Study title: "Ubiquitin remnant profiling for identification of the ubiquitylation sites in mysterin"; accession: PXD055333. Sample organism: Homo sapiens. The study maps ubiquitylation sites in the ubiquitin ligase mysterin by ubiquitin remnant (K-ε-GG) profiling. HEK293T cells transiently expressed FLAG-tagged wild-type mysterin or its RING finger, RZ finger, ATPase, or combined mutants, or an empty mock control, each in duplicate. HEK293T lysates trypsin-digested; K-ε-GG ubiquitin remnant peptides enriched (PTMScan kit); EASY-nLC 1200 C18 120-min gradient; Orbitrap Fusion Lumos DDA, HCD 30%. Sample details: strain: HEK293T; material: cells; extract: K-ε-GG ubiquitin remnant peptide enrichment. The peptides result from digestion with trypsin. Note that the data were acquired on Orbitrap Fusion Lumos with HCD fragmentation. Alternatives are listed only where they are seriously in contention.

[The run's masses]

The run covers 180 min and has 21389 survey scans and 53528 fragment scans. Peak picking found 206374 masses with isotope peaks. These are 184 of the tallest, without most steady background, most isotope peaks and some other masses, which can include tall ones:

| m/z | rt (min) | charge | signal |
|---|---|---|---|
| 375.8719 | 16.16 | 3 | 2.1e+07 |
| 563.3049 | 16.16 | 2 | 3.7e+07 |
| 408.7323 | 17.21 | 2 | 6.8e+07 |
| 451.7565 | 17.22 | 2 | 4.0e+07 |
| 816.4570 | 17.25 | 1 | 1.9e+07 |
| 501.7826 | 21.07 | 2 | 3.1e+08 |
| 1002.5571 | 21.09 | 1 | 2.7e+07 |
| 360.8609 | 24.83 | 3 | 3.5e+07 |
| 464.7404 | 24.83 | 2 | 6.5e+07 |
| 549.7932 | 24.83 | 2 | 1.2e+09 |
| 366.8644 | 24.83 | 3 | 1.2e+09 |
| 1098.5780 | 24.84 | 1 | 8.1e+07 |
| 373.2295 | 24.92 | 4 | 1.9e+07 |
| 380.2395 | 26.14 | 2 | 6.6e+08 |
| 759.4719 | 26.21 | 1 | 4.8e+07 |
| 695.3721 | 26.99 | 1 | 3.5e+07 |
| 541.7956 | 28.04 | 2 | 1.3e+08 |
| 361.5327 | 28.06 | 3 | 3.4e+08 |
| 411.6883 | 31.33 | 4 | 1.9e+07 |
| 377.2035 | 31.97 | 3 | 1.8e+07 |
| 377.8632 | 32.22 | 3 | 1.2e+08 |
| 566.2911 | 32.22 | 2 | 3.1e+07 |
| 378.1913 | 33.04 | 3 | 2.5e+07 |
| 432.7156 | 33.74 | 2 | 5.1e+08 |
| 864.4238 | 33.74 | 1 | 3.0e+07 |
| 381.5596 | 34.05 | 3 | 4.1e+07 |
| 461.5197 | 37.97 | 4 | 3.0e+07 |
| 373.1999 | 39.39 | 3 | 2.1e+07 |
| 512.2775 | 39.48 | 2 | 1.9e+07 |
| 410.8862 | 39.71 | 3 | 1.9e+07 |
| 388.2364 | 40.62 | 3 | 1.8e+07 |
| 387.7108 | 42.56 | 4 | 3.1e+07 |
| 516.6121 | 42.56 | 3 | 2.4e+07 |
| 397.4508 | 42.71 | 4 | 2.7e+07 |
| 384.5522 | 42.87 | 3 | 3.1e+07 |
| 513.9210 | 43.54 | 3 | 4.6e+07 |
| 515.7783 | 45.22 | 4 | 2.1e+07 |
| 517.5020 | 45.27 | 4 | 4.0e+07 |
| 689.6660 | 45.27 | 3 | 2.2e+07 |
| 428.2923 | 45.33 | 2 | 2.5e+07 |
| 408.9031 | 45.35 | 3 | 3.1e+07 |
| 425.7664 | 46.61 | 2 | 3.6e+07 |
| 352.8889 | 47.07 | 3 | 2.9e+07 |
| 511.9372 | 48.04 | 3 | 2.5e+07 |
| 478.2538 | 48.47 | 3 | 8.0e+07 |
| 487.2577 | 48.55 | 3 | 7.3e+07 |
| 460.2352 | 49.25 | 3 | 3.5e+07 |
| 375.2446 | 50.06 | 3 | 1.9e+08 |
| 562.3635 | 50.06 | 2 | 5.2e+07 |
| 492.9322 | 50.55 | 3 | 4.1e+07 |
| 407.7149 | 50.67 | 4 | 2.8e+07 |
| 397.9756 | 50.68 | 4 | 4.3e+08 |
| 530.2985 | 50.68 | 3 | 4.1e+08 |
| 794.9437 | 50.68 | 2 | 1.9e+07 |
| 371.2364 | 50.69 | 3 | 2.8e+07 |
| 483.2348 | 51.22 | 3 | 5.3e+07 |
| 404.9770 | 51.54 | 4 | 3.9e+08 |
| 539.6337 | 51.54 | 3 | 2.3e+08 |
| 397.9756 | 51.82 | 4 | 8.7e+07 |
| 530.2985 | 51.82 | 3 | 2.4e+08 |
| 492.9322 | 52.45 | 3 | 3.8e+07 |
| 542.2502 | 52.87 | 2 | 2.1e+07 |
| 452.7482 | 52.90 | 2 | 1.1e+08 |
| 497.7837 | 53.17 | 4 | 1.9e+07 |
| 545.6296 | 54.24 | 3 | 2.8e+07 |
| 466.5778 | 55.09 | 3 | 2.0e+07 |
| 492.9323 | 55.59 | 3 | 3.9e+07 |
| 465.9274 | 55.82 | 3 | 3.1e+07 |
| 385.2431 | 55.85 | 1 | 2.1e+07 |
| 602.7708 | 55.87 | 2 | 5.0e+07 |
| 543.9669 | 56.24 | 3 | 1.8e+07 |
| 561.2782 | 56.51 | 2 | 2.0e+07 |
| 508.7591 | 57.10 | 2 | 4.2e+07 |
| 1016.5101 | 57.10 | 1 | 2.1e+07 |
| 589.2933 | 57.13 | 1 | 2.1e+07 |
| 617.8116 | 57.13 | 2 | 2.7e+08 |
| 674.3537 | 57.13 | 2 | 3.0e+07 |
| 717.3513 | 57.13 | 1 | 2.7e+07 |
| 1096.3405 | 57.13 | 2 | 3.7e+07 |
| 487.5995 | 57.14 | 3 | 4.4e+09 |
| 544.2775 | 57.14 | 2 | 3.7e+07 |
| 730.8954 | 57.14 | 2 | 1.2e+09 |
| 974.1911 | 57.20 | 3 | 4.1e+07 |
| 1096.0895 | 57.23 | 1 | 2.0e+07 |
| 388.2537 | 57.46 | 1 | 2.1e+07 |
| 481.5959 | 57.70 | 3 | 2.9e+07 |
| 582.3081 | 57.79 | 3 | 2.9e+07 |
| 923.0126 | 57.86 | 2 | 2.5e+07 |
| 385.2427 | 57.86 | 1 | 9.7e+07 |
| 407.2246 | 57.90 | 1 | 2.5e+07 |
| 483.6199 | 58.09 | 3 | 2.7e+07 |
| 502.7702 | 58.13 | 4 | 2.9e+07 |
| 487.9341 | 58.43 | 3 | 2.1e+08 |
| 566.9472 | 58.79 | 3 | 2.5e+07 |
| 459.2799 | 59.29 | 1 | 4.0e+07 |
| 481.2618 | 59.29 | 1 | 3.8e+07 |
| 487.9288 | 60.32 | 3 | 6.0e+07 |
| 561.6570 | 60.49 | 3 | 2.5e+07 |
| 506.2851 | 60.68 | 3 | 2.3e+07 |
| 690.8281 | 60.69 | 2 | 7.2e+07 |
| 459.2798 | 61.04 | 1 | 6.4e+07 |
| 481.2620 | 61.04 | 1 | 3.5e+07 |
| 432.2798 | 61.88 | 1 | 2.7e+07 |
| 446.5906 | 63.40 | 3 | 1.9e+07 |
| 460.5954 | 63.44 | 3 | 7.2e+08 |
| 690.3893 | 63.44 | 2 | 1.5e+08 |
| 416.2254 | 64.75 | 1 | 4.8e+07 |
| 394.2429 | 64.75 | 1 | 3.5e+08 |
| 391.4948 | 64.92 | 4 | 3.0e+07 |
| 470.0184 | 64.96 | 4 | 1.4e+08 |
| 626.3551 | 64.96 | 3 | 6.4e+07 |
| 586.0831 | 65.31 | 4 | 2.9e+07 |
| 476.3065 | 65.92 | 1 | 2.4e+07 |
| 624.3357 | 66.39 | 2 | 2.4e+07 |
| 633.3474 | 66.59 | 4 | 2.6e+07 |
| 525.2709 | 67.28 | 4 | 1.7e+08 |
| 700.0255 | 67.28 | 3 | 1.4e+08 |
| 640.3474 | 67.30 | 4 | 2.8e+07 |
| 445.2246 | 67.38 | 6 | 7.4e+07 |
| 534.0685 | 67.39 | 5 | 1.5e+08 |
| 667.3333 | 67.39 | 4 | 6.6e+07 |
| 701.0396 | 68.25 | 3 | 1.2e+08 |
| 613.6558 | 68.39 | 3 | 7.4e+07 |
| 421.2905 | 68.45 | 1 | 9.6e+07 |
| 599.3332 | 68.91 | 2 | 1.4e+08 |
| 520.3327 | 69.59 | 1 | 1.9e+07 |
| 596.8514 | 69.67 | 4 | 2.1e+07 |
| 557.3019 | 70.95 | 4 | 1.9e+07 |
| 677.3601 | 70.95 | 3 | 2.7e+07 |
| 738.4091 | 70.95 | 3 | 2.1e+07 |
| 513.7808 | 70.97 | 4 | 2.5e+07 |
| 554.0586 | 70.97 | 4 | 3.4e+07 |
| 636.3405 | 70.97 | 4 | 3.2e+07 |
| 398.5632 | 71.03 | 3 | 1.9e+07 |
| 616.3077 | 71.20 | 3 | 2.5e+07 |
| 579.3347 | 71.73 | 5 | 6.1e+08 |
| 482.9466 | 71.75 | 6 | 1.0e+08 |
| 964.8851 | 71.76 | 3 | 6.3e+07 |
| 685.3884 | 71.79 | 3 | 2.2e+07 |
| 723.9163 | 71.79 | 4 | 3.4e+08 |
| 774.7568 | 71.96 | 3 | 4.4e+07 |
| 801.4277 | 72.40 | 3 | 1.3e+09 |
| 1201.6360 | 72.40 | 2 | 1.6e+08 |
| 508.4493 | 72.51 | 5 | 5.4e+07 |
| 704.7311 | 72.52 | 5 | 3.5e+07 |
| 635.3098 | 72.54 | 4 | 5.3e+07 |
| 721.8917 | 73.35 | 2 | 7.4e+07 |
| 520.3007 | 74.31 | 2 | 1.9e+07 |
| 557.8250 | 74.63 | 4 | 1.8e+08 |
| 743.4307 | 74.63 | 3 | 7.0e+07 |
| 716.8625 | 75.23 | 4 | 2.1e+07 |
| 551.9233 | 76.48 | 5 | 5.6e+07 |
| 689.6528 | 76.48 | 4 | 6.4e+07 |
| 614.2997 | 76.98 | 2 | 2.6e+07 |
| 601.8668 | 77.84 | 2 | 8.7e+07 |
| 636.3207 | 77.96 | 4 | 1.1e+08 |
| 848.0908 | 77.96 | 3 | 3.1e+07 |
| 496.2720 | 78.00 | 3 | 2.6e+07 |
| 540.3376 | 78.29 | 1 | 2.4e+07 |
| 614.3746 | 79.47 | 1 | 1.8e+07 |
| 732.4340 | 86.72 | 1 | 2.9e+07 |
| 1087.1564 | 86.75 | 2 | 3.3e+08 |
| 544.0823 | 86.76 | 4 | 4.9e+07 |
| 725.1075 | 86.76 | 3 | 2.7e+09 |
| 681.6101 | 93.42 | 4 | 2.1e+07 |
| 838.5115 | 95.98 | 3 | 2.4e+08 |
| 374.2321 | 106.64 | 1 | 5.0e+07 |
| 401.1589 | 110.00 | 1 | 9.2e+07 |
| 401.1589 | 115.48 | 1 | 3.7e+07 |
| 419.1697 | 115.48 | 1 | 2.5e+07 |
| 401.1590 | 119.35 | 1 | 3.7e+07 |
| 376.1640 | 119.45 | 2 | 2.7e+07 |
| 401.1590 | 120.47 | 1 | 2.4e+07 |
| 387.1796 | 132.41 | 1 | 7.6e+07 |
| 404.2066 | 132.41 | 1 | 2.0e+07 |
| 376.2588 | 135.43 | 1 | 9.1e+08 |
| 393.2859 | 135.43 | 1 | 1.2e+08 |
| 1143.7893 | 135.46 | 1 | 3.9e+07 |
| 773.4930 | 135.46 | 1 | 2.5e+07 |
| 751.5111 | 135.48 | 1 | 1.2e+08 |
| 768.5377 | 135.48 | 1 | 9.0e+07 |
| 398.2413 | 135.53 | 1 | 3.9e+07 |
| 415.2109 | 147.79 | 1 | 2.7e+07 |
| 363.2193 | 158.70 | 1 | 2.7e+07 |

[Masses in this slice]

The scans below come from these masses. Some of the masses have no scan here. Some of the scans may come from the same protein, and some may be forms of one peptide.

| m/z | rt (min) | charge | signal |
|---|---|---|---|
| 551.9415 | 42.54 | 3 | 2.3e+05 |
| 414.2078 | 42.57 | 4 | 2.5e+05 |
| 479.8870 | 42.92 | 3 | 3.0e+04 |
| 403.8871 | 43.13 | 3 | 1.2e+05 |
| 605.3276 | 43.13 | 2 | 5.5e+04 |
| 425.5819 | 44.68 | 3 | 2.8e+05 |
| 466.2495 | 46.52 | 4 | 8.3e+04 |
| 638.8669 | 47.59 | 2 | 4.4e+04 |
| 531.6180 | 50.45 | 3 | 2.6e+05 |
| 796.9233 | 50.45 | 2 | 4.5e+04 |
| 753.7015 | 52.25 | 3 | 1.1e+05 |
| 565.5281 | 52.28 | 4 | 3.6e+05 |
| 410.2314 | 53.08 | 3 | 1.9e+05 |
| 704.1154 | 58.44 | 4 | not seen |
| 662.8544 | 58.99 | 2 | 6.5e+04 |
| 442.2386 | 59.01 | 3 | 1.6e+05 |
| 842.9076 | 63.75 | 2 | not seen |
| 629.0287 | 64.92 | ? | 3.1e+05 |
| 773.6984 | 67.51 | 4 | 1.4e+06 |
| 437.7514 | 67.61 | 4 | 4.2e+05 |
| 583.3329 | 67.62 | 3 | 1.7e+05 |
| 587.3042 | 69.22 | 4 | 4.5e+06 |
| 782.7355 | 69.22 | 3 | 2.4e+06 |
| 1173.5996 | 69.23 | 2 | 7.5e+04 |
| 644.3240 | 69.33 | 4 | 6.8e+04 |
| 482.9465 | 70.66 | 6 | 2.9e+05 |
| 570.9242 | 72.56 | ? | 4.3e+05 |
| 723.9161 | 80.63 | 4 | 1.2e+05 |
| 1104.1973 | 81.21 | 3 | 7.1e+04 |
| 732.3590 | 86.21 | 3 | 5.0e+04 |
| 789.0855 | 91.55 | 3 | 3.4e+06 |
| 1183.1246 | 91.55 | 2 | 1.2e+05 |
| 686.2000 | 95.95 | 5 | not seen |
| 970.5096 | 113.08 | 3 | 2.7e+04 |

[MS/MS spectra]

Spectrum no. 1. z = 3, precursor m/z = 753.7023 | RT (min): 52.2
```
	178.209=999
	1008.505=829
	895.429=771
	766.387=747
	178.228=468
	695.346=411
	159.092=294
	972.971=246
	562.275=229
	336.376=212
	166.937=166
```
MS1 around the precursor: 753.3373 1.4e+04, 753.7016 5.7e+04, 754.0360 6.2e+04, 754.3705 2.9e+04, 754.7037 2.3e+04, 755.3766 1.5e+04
Likeliest peptide: WENHNK(gg)SLQLEAQTYQR [0.90]
From: E3 ubiquitin-protein ligase ARIH2 (ARIH2, O95376)
Marked peaks: 159.09 is immonium W | 562.28 is b8(2+) | 695.35 is y5 | 766.39 is y6 | 895.43 is y7 | 1008.51 is y8

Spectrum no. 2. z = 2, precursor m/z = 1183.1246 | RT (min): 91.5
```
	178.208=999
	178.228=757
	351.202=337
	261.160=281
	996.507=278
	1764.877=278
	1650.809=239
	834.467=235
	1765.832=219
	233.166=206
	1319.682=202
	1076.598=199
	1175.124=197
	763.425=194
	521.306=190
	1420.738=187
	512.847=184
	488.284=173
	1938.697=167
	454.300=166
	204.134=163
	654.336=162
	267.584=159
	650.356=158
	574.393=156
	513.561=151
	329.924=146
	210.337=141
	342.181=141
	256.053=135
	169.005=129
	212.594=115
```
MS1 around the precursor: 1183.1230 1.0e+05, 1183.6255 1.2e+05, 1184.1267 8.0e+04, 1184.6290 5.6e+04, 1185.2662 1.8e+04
Likeliest peptide: LFIGGLNTETNEK(gg)ALEAVFGK [0.99]
From: RNA-binding motif protein, X chromosome (RBMX, P38159)
Marked peaks: 204.13 is y2 | 233.17 is a2 | 261.16 is b2 | 351.20 is y3 | 488.28 is b5 | 521.31 is y5 | 650.36 is y6 | 763.43 is y7 | 834.47 is y8 | 996.51 is y18(2+) | 1076.60 is y9 | 1319.68 is y11 | 1420.74 is y12 | 1650.81 is y14 | 1764.88 is y15

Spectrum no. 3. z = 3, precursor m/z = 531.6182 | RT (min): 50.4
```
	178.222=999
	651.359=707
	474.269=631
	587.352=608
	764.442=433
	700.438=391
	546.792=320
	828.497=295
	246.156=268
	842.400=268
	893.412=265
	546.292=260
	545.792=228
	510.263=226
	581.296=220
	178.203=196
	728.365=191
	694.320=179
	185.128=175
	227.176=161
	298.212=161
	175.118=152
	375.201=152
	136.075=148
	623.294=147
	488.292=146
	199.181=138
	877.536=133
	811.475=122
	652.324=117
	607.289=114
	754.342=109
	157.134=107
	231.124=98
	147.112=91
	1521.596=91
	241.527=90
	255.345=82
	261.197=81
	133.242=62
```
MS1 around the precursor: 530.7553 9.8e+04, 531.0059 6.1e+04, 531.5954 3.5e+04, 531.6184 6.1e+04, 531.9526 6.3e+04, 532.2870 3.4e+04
Likeliest peptide: YK(gg)SNSAQLLVEAR [0.99]
From: E3 ubiquitin-protein ligase ARIH2 (ARIH2, O95376)
Marked peaks: 136.08 is immonium Y | 175.12 is y1 | 246.16 is y2 | 375.20 is y3 | 474.27 is y4 | 587.35 is y5 | 607.29 is b4 | 694.32 is b5 | 700.44 is y6 | 811.48 is y7-NH3 | 828.50 is y7 | 893.41 is b7

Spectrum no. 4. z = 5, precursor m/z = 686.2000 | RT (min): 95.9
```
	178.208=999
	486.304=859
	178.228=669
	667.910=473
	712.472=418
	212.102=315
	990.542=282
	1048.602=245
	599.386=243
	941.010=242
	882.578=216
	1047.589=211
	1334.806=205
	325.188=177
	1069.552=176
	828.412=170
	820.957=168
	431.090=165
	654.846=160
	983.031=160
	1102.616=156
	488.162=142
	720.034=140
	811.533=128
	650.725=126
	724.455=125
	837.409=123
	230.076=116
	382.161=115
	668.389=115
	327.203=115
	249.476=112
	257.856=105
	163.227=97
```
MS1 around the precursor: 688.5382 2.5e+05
Likeliest peptide: NDEELNKLLGKVTIAQGGVLPNIQAVLLPK(gg)K [0.85]
From: Histone H2A type 1-D (H2AC7, P20671) (or a close relative)
Marked peaks: 212.10 is internal PN | 230.08 is b2 | 325.19 is internal LPN | 327.20 is internal GGVL | 486.30 is y3 | 488.16 is b4 | 599.39 is y4 | 667.91 is y11(2+) | 712.47 is y5 | 724.46 is y12(2+) | 811.53 is y6 | 882.58 is y7 | 941.01 is b18(2+) | 990.54 is b19(2+) | 1069.55 is b9 | 1334.81 is y11

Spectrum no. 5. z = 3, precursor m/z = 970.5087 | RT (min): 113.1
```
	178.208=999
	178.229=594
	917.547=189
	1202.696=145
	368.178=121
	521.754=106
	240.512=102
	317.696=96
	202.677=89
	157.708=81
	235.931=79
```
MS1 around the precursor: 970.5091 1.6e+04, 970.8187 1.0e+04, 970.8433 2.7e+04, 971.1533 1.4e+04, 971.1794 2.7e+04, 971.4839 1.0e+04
Likeliest peptide: AVSDASAGDYGSAIETLVTAISLIK(gg)QSK [0.50]; alternatively AVSDASAGDYGSAIETLVTAISLIKQSK(gg) [0.10]
The peaks do not settle the modification site.
From: Cleavage and polyadenylation specificity factor subunit 6 (CPSF6, Q16630), if the peptide is right
Marked peaks (best match): 917.55 is y7 | 1202.70 is y10

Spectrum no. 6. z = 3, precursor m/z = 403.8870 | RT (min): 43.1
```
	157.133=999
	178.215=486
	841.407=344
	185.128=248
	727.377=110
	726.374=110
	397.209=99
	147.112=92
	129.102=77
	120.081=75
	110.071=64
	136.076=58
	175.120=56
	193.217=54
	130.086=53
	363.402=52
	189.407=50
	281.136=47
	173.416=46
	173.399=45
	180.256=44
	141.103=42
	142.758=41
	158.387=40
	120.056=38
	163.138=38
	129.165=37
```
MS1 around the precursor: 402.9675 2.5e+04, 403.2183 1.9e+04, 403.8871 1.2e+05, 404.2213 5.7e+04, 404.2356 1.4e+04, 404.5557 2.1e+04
Likeliest peptide: AIAIDSK(gg)YSK [0.99]
From: Small glutamine-rich tetratricopeptide repeat-containing protein beta (SGTB, Q96EQ0)
Marked peaks: 129.10 is y1-H2O | 130.09 is y1-NH3 | 136.08 is immonium Y | 147.11 is y1 | 157.13 is a2 | 185.13 is b2 | 397.21 is y3 | 726.37 is y5 | 841.41 is y6

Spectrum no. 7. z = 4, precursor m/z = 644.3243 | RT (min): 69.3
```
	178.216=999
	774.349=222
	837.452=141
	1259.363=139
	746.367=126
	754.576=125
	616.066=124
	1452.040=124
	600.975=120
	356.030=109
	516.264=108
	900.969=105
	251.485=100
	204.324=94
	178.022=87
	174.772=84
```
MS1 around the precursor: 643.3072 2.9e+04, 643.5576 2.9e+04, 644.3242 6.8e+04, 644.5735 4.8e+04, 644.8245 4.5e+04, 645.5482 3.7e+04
Likeliest peptide: VREMEEEAEK(gg)LKELQNEVEK [0.30]; alternatively VREMEEEAEKLK(gg)ELQNEVEK [0.30]
The peaks do not settle the modification site.
From: Polyadenylate-binding protein 2 (PABPN1, Q86U42) (or a close relative), if the peptide is right
Marked peaks (best match): 516.26 is b4 | 600.98 is y14(3+) | 746.37 is y6 | 774.35 is b6 | 900.97 is y14(2+)

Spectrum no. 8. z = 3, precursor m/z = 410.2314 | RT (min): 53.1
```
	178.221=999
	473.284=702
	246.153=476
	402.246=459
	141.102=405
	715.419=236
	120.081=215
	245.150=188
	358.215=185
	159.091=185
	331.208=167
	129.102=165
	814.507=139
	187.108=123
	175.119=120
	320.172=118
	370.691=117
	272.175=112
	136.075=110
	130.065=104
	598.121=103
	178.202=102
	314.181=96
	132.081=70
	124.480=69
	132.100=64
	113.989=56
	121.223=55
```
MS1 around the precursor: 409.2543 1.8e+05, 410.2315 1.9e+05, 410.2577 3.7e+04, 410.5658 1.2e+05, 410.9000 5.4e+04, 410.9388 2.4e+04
Likeliest peptide: IWDVK(gg)AAGVR [0.99]
From: Peroxisomal targeting signal 2 receptor (PEX7, O00628)
Marked peaks: 159.09 is immonium W | 175.12 is y1 | 272.18 is a2 | 314.18 is y3-NH3 | 331.21 is y3 | 358.22 is y6(2+) | 402.25 is y4 | 473.28 is y5 | 715.42 is y6

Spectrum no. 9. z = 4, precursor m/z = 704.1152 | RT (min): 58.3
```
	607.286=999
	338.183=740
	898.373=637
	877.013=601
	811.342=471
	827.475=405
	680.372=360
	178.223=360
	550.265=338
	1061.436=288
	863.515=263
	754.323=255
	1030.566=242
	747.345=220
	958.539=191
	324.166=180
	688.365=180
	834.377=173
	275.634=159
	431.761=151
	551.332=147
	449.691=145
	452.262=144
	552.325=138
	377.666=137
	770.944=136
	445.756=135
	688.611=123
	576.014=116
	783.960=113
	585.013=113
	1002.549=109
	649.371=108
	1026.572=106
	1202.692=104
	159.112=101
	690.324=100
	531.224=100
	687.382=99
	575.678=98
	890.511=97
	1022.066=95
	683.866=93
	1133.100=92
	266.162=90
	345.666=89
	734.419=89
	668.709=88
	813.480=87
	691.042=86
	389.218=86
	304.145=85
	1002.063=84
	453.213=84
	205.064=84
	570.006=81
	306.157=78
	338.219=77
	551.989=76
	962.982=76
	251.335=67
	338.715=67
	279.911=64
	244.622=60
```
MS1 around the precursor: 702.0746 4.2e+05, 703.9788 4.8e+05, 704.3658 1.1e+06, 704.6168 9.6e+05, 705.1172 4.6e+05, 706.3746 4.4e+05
Likeliest peptide: SVHKVEPITK(gg)HIGLVYSGM(ox)GPDYR [0.99]
From: Proteasome subunit alpha type-2 (PSMA2, P25787)
Marked peaks: 159.11 is a2 | 205.06 is internal GM(ox) | 266.16 is internal HK | 275.63 is y4(2+) | 304.15 is y5(2+) | 306.16 is b3-H2O | 324.17 is b3 | 338.18 is y2 | 345.67 is y6-CH4SO(2+) | 377.67 is y6(2+) | 389.22 is b7(2+) | 445.76 is b8(2+) | 449.69 is y8(2+) | 452.26 is b4 | 453.21 is y3 | 531.22 is y9(2+) | 550.27 is y4 | 551.33 is b5 | 551.99 is b14(3+) | 552.33 is b14(3+)+i | 585.01 is b15(3+) | 607.29 is y5 | 680.37 is b6 | 687.38 is b18(3+) | 690.32 is y6-CH4SO | 747.35 is y7-CH4SO | 754.32 is y6 | 770.94 is b13(2+) | 811.34 is y7 | 827.48 is b14(2+) | 834.38 is y8-CH4SO | 877.01 is b15(2+) | 890.51 is b8 | 898.37 is y8 | 958.54 is b16(2+) | 1002.06 is b17(2+) | 1022.07 is b18-NH3(2+) | 1030.57 is b18(2+) | 1061.44 is y9

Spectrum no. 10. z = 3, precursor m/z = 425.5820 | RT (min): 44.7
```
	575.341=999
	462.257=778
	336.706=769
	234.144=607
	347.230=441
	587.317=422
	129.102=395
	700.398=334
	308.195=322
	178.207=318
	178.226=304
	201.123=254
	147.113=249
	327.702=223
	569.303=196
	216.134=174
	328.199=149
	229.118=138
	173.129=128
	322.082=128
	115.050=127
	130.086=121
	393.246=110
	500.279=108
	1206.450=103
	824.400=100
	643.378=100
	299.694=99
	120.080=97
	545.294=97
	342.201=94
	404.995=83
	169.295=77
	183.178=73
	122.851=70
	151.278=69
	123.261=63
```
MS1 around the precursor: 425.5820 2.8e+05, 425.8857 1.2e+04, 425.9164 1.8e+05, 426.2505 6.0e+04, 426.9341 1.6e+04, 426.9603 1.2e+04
Likeliest peptide: K(gg)KESILDLSK [0.70]; alternatively KK(gg)ESILDLSK [0.30]
The peaks do not settle the modification site.
From: U6 snRNA-associated Sm-like protein LSm7 (LSM7, Q9UK45)
Marked peaks (best match): 129.10 is y1-H2O | 130.09 is y1-NH3 | 147.11 is y1 | 173.13 is internal SI-CO | 201.12 is internal SI | 216.13 is y2-H2O | 229.12 is internal LD | 234.14 is y2 | 342.20 is internal ILD | 347.23 is y3 | 462.26 is y4 | 500.28 is b3 | 569.30 is b4-H2O | 575.34 is y5 | 587.32 is b4 | 700.40 is b5

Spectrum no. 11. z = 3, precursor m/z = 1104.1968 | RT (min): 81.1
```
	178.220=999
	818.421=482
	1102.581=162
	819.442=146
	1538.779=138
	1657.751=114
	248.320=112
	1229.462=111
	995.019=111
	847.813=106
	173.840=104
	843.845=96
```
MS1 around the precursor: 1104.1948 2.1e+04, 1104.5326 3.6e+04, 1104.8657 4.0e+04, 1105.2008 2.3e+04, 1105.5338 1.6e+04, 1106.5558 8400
Likeliest peptide: ELQNEVEK(gg)QMNMSPPPGNAGPVIMSIEEK [0.60]
From: Polyadenylate-binding protein 2 (PABPN1, Q86U42) (or a close relative), if the peptide is right
Marked peaks: 818.42 is y16(2+) | 1102.58 is y10 | 1538.78 is y15 | 1657.75 is b13-H2O

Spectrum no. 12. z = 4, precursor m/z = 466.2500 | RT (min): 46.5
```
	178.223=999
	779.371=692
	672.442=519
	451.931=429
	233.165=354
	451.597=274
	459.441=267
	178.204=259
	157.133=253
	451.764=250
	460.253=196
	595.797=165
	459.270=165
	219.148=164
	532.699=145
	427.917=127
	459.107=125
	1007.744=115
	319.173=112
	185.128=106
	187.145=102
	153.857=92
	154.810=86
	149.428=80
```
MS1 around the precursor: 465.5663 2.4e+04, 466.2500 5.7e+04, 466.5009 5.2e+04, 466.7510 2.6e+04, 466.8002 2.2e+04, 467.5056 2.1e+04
Likeliest peptide: AIK(gg)VEQATKPSFESGR [0.35]; alternatively AIKVEQATK(gg)PSFESGR [0.25]
The peaks do not settle the modification site.
From: RNA-binding motif protein, X chromosome (RBMX, P38159), if the peptide is right
Marked peaks (best match): 157.13 is a2 | 185.13 is b2 | 319.17 is y3 | 460.25 is internal KPSF | 595.80 is y11-NH3(2+) | 779.37 is y7

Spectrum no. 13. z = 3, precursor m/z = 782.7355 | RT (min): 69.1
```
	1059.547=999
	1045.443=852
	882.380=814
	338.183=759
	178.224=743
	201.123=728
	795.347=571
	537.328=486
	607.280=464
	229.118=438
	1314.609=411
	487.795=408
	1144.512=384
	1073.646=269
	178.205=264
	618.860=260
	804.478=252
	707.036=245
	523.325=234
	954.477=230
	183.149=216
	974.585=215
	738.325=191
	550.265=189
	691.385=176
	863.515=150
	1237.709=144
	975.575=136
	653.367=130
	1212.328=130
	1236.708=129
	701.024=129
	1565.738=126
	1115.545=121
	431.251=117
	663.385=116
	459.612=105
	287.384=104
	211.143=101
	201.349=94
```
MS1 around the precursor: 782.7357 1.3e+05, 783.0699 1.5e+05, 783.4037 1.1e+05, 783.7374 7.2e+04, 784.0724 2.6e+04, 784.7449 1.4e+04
Against scan 9, the neutral mass is about 467.25 Da lighter. The peaks in common include that scan's y2, y4 and y5.
Likeliest peptide: VEPITK(gg)HIGLVYSGMGPDYR [0.99]
From: Proteasome subunit alpha type-2 (PSMA2, P25787)
Marked peaks: 183.15 is internal PI-CO | 201.12 is a2 | 211.14 is internal PI | 229.12 is b2 | 338.18 is y2 | 550.27 is y4 | 607.28 is y5 | 738.33 is y6 | 795.35 is y7 | 804.48 is internal PITK(gg)HI | 882.38 is y8 | 954.48 is y16(2+) | 1045.44 is y9 | 1059.55 is y18(2+) | 1115.55 is y19-NH3(2+) | 1144.51 is y10 | 1314.61 is y12

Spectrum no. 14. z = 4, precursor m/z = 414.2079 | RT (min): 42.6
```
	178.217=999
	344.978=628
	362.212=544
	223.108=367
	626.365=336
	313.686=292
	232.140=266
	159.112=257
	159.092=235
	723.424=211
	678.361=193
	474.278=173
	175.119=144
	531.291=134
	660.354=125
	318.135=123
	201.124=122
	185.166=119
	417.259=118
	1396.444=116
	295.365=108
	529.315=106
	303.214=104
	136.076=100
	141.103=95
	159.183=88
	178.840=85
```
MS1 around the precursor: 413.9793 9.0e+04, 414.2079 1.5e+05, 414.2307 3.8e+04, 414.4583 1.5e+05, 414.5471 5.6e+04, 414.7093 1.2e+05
Likeliest peptide: LNENHSGELWK(gg)GR [0.90]
From: Scaffold protein ILK (ILK, Q13418)
Marked peaks: 159.09 is immonium W | 175.12 is y1 | 232.14 is y2 | 474.28 is y3 | 660.35 is y4

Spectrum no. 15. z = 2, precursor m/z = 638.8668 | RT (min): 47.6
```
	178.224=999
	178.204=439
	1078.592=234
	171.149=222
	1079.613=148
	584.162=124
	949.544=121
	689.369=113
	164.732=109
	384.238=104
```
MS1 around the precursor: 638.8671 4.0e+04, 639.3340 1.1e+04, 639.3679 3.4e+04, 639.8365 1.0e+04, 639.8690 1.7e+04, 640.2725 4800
Likeliest peptide: VVEYVK(gg)GLQK [0.50]; alternatively VVEYVKGLQK(gg) [0.10]
The peaks do not settle the modification site.
From: Geranylgeranyl transferase type-2 subunit beta (RABGGTB, P53611), if the peptide is right
Marked peaks (best match): 171.15 is a2 | 949.54 is y7 | 1078.59 is y8

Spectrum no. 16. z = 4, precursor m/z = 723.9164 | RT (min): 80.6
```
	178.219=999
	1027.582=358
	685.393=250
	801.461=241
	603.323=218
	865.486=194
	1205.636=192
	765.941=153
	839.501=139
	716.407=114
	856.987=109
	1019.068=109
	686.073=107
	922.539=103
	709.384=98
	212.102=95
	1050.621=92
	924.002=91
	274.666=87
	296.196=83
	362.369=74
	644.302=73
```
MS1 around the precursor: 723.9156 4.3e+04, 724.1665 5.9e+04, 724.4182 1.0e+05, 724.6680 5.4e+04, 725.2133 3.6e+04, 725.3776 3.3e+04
Likeliest peptide: VTIAQGGVLPNIQAVLLPKK(gg)TESHHK [0.30]; alternatively VTIAQGGVLPNIQAVLLPK(gg)KTESHHK [0.25]; alternatively VTIAQGGVLPNIQAVLLPKKTESHHK(gg) [0.05]
The peaks do not settle the modification site.
From: Histone H2A type 1-D (H2AC7, P20671) (or a close relative), if the peptide is right
Marked peaks (best match): 212.10 is internal PN | 296.20 is b3-H2O | 603.32 is y9(2+) | 685.39 is y17(3+) | 709.38 is b8-NH3 | 716.41 is y11(2+) | 765.94 is y12(2+) | 801.46 is y13(2+) | 839.50 is b9 | 856.99 is y14-NH3(2+) | 865.49 is y14(2+) | 1019.07 is y17-NH3(2+) | 1027.58 is y17(2+) | 1205.64 is y9

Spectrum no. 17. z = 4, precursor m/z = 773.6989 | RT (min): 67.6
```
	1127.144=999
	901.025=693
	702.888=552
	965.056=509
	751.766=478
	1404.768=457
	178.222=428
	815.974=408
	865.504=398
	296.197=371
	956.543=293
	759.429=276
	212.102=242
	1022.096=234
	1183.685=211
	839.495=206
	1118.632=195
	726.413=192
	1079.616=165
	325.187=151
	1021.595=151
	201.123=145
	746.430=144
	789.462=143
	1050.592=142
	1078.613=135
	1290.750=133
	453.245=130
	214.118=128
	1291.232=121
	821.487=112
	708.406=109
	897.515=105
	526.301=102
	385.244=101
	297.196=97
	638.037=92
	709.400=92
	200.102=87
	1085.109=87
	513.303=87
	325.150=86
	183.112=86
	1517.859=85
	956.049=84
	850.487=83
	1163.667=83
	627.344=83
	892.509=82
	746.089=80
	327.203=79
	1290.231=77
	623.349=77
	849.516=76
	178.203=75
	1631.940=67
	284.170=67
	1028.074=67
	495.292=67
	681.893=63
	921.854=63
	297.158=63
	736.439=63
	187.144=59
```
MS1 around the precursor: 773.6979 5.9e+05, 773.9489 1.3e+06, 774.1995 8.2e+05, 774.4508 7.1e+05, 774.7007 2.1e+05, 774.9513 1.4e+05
Likeliest peptide: VTIAQGGVLPNIQAVLLPKKTESHHK(gg)AK [0.45]; alternatively VTIAQGGVLPNIQAVLLPK(gg)KTESHHKAK [0.25]; alternatively VTIAQGGVLPNIQAVLLPKK(gg)TESHHKAK [0.20]
The peaks do not settle the modification site.
From: Histone H2A type 1-D (H2AC7, P20671) (or a close relative)
Marked peaks (best match): 183.11 is b2-H2O | 200.10 is internal AQ | 201.12 is b2 | 212.10 is internal PN | 214.12 is internal GGV | 296.20 is b3-H2O | 325.19 is internal LPN | 327.20 is internal GGVL | 385.24 is b4 | 453.25 is internal PNIQ | 495.29 is b5-H2O | 513.30 is b5 | 623.35 is internal PNIQAV | 627.34 is b7 | 702.89 is y11(2+) | 708.41 is b8-H2O | 726.41 is b8 | 751.77 is y19(3+) | 759.43 is y12(2+) | 789.46 is y20(3+) | 815.97 is y13(2+) | 821.49 is b9-H2O | 839.50 is b9 | 865.50 is y14(2+) | 892.51 is y15-NH3(2+) | 901.03 is y15(2+) | 956.05 is y16-H2O(2+) | 956.54 is y16-NH3(2+) | 965.06 is y16(2+) | 1021.60 is y17(2+) | 1022.10 is y17(2+)+i | 1050.59 is b11 | 1078.61 is y18(2+) | 1118.63 is y19-NH3(2+) | 1127.14 is y19(2+) | 1163.67 is b12 | 1183.69 is y20(2+) | 1290.23 is y23(2+) | 1404.77 is y11 | 1517.86 is y12

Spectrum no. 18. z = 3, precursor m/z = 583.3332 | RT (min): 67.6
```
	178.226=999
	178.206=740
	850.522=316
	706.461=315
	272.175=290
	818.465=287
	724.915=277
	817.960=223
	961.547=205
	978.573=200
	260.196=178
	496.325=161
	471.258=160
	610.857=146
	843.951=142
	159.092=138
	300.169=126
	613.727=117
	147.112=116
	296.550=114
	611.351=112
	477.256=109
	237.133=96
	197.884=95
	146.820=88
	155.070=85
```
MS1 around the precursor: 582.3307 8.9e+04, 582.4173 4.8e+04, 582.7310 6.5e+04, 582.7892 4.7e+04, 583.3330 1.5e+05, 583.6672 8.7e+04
Likeliest peptide: IWDLK(gg)QGSPIHVLK [0.99]
From: Angio-associated migratory cell protein (AAMP, Q13685)
Marked peaks: 147.11 is y1 | 159.09 is immonium W | 237.13 is internal HV | 260.20 is y2 | 272.18 is a2 | 300.17 is b2 | 471.26 is internal DLK(gg) | 496.33 is y4 | 610.86 is y10(2+) | 706.46 is y6 | 724.92 is y12(2+) | 817.96 is y13(2+) | 818.47 is y13(2+)+i | 850.52 is y8 | 961.55 is y9-NH3 | 978.57 is y9

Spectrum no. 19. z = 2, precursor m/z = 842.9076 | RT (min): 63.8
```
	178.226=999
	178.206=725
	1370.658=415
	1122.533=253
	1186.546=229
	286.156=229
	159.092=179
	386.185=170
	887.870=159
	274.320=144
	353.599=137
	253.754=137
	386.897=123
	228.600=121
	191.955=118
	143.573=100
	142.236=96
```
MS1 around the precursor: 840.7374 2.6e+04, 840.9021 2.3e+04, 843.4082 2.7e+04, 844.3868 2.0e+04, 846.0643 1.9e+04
Likeliest peptide: WQAIYK(gg)QFDTDR [0.90]
From: Calpain small subunit 1 (CAPNS1, P04632)
Marked peaks: 159.09 is immonium W | 386.19 is b3 | 1186.55 is y8 | 1370.66 is y10

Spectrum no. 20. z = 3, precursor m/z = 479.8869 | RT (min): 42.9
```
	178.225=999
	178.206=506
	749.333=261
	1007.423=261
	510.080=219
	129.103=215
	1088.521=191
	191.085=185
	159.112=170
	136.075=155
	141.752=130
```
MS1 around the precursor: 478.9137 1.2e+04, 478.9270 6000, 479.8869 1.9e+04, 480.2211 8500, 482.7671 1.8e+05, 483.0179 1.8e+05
Likeliest peptide: MSVIEEGDC(cam)K(gg)R [0.60]
From: Glycogen phosphorylase, brain form (PYGB, P11216), if the peptide is right
Marked peaks: 191.09 is a2 | 749.33 is y5 | 1007.42 is y7

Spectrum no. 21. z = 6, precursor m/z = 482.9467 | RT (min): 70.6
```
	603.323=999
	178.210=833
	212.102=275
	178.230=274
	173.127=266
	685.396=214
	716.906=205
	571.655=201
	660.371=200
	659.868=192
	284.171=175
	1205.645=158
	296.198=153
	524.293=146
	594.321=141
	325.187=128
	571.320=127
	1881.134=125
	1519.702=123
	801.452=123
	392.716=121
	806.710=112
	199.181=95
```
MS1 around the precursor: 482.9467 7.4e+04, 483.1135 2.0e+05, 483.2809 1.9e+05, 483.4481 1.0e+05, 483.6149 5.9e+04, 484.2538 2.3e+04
Likeliest peptide: VTIAQGGVLPNIQAVLLPK(gg)KTESHHK [0.30]; alternatively VTIAQGGVLPNIQAVLLPKK(gg)TESHHK [0.25]
The peaks do not settle the modification site.
From: Histone H2A type 1-D (H2AC7, P20671) (or a close relative), if the peptide is right
Marked peaks (best match): 173.13 is a2 | 212.10 is internal PN | 284.17 is y2 | 296.20 is b3-H2O | 325.19 is internal LPN | 594.32 is y9-H2O(2+) | 603.32 is y9(2+) | 659.87 is y10(2+) | 660.37 is y10(2+)+i | 685.40 is y17(3+) | 801.45 is y13(2+) | 1205.65 is y9

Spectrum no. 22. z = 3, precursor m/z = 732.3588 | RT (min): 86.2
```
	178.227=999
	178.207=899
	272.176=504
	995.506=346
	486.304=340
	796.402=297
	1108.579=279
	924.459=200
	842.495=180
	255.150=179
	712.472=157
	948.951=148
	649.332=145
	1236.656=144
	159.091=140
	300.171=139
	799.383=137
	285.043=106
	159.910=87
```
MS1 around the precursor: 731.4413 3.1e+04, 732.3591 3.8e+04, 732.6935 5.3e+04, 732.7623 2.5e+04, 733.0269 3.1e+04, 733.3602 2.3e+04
Likeliest peptide: WLGLEEAC(cam)QLAQFK(gg)EMK [0.95]
From: Bis(5'-nucleosyl)-tetraphosphatase [asymmetrical] (NUDT2, P50583)
Marked peaks: 159.09 is immonium W | 272.18 is a2 | 300.17 is b2 | 649.33 is y4 | 796.40 is y5 | 924.46 is y6 | 995.51 is y7 | 1108.58 is y8 | 1236.66 is y9

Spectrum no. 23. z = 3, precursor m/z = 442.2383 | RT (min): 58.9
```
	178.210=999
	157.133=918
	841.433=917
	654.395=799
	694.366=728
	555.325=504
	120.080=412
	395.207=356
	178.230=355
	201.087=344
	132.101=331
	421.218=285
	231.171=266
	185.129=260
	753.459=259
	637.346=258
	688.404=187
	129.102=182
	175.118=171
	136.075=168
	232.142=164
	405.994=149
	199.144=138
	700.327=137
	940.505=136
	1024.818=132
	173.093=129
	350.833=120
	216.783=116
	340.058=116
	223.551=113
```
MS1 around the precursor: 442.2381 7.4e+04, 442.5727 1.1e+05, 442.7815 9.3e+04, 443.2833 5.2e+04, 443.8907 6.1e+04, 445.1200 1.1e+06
Likeliest peptide: ALEAVFGK(gg)YGR [0.99]
From: RNA-binding motif protein, X chromosome (RBMX, P38159)
Marked peaks: 120.08 is immonium F | 136.08 is immonium Y | 157.13 is a2 | 173.09 is internal EA-CO | 175.12 is y1 | 185.13 is b2 | 201.09 is internal EA | 232.14 is y2 | 395.21 is y3 | 421.22 is y6(2+) | 637.35 is y4 | 694.37 is y5 | 841.43 is y6 | 940.51 is y7

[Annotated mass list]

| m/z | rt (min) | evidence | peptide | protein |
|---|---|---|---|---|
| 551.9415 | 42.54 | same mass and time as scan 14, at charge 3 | LNENHSGELWK(gg)GR | ILK |
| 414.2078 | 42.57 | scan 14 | LNENHSGELWK(gg)GR | ILK |
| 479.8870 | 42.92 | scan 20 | MSVIEEGDC(cam)K(gg)R (uncertain) | PYGB, if the peptide is right |
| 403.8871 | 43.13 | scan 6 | AIAIDSK(gg)YSK | SGTB |
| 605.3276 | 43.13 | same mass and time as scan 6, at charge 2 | AIAIDSK(gg)YSK | SGTB |
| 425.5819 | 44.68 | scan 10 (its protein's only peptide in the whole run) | K(gg)KESILDLSK (site uncertain) | LSM7 (rests on one peptide) |
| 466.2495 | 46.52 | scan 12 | AIK(gg)VEQATKPSFESGR (only a guess) | RBMX, if the peptide is right |
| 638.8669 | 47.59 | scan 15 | VVEYVK(gg)GLQK (uncertain) | RABGGTB, if the peptide is right |
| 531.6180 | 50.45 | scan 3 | YK(gg)SNSAQLLVEAR | ARIH2 |
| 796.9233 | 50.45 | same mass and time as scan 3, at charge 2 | YK(gg)SNSAQLLVEAR | ARIH2 |
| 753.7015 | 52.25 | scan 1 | WENHNK(gg)SLQLEAQTYQR | ARIH2 |
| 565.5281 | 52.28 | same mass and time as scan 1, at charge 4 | WENHNK(gg)SLQLEAQTYQR | ARIH2 |
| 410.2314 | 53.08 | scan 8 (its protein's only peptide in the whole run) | IWDVK(gg)AAGVR | PEX7 (rests on one peptide) |
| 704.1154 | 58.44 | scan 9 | SVHKVEPITK(gg)HIGLVYSGM(ox)GPDYR | PSMA2 |
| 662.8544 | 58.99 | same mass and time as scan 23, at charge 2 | ALEAVFGK(gg)YGR | RBMX |
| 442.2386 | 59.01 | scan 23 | ALEAVFGK(gg)YGR | RBMX |
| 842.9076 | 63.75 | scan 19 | WQAIYK(gg)QFDTDR | CAPNS1 |
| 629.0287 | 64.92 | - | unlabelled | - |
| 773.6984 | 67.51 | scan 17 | VTIAQGGVLPNIQAVLLPKKTESHHK(gg)AK (site uncertain) | H2AC7 (or a close relative) |
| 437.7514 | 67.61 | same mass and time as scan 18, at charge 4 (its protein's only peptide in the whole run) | IWDLK(gg)QGSPIHVLK | AAMP (rests on one peptide) |
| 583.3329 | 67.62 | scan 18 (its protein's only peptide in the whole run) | IWDLK(gg)QGSPIHVLK | AAMP (rests on one peptide) |
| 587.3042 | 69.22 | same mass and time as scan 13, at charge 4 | VEPITK(gg)HIGLVYSGMGPDYR | PSMA2 |
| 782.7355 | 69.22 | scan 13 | VEPITK(gg)HIGLVYSGMGPDYR | PSMA2 |
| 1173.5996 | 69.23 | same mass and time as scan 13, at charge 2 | VEPITK(gg)HIGLVYSGMGPDYR | PSMA2 |
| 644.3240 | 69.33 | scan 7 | VREMEEEAEK(gg)LKELQNEVEK (only a guess) | PABPN1 (or a close relative), if the peptide is right |
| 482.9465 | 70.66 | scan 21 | VTIAQGGVLPNIQAVLLPK(gg)KTESHHK (only a guess) | H2AC7 (or a close relative), if the peptide is right |
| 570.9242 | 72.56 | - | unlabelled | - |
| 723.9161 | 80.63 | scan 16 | VTIAQGGVLPNIQAVLLPKK(gg)TESHHK (only a guess) | H2AC7 (or a close relative), if the peptide is right |
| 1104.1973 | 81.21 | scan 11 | ELQNEVEK(gg)QMNMSPPPGNAGPVIMSIEEK (uncertain) | PABPN1 (or a close relative), if the peptide is right |
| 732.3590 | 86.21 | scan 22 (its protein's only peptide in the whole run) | WLGLEEAC(cam)QLAQFK(gg)EMK | NUDT2 (rests on one peptide) |
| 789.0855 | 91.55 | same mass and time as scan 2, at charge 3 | LFIGGLNTETNEK(gg)ALEAVFGK | RBMX |
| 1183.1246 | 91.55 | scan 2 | LFIGGLNTETNEK(gg)ALEAVFGK | RBMX |
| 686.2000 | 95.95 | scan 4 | NDEELNKLLGKVTIAQGGVLPNIQAVLLPK(gg)K | H2AC7 (or a close relative) |
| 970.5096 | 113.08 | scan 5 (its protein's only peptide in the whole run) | AVSDASAGDYGSAIETLVTAISLIK(gg)QSK (only a guess) | CPSF6, if the peptide is right (rests on one peptide) |

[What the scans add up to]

- Scans 1 and 3: 2 peptides of E3 ubiquitin-protein ligase ARIH2 (ARIH2, O95376). These scans cover residues 109-121 and 372-388 of its 493 residues.
- Scans 2 and 23: 2 peptides of RNA-binding motif protein, X chromosome (RBMX, P38159). These scans cover residues 10-33 of its 391 residues. Scan 12 may belong here too.
- Scans 4 and 17: 2 peptides of Histone H2A type 1-D (H2AC7, P20671). These scans cover residues 90-128 of its 130 residues. Each could also come from a close relative. Scans 16 and 21 may belong here too.
- Scans 9 and 13: 2 peptides of Proteasome subunit alpha type-2 (PSMA2, P25787). These scans cover residues 61-84 of its 234 residues.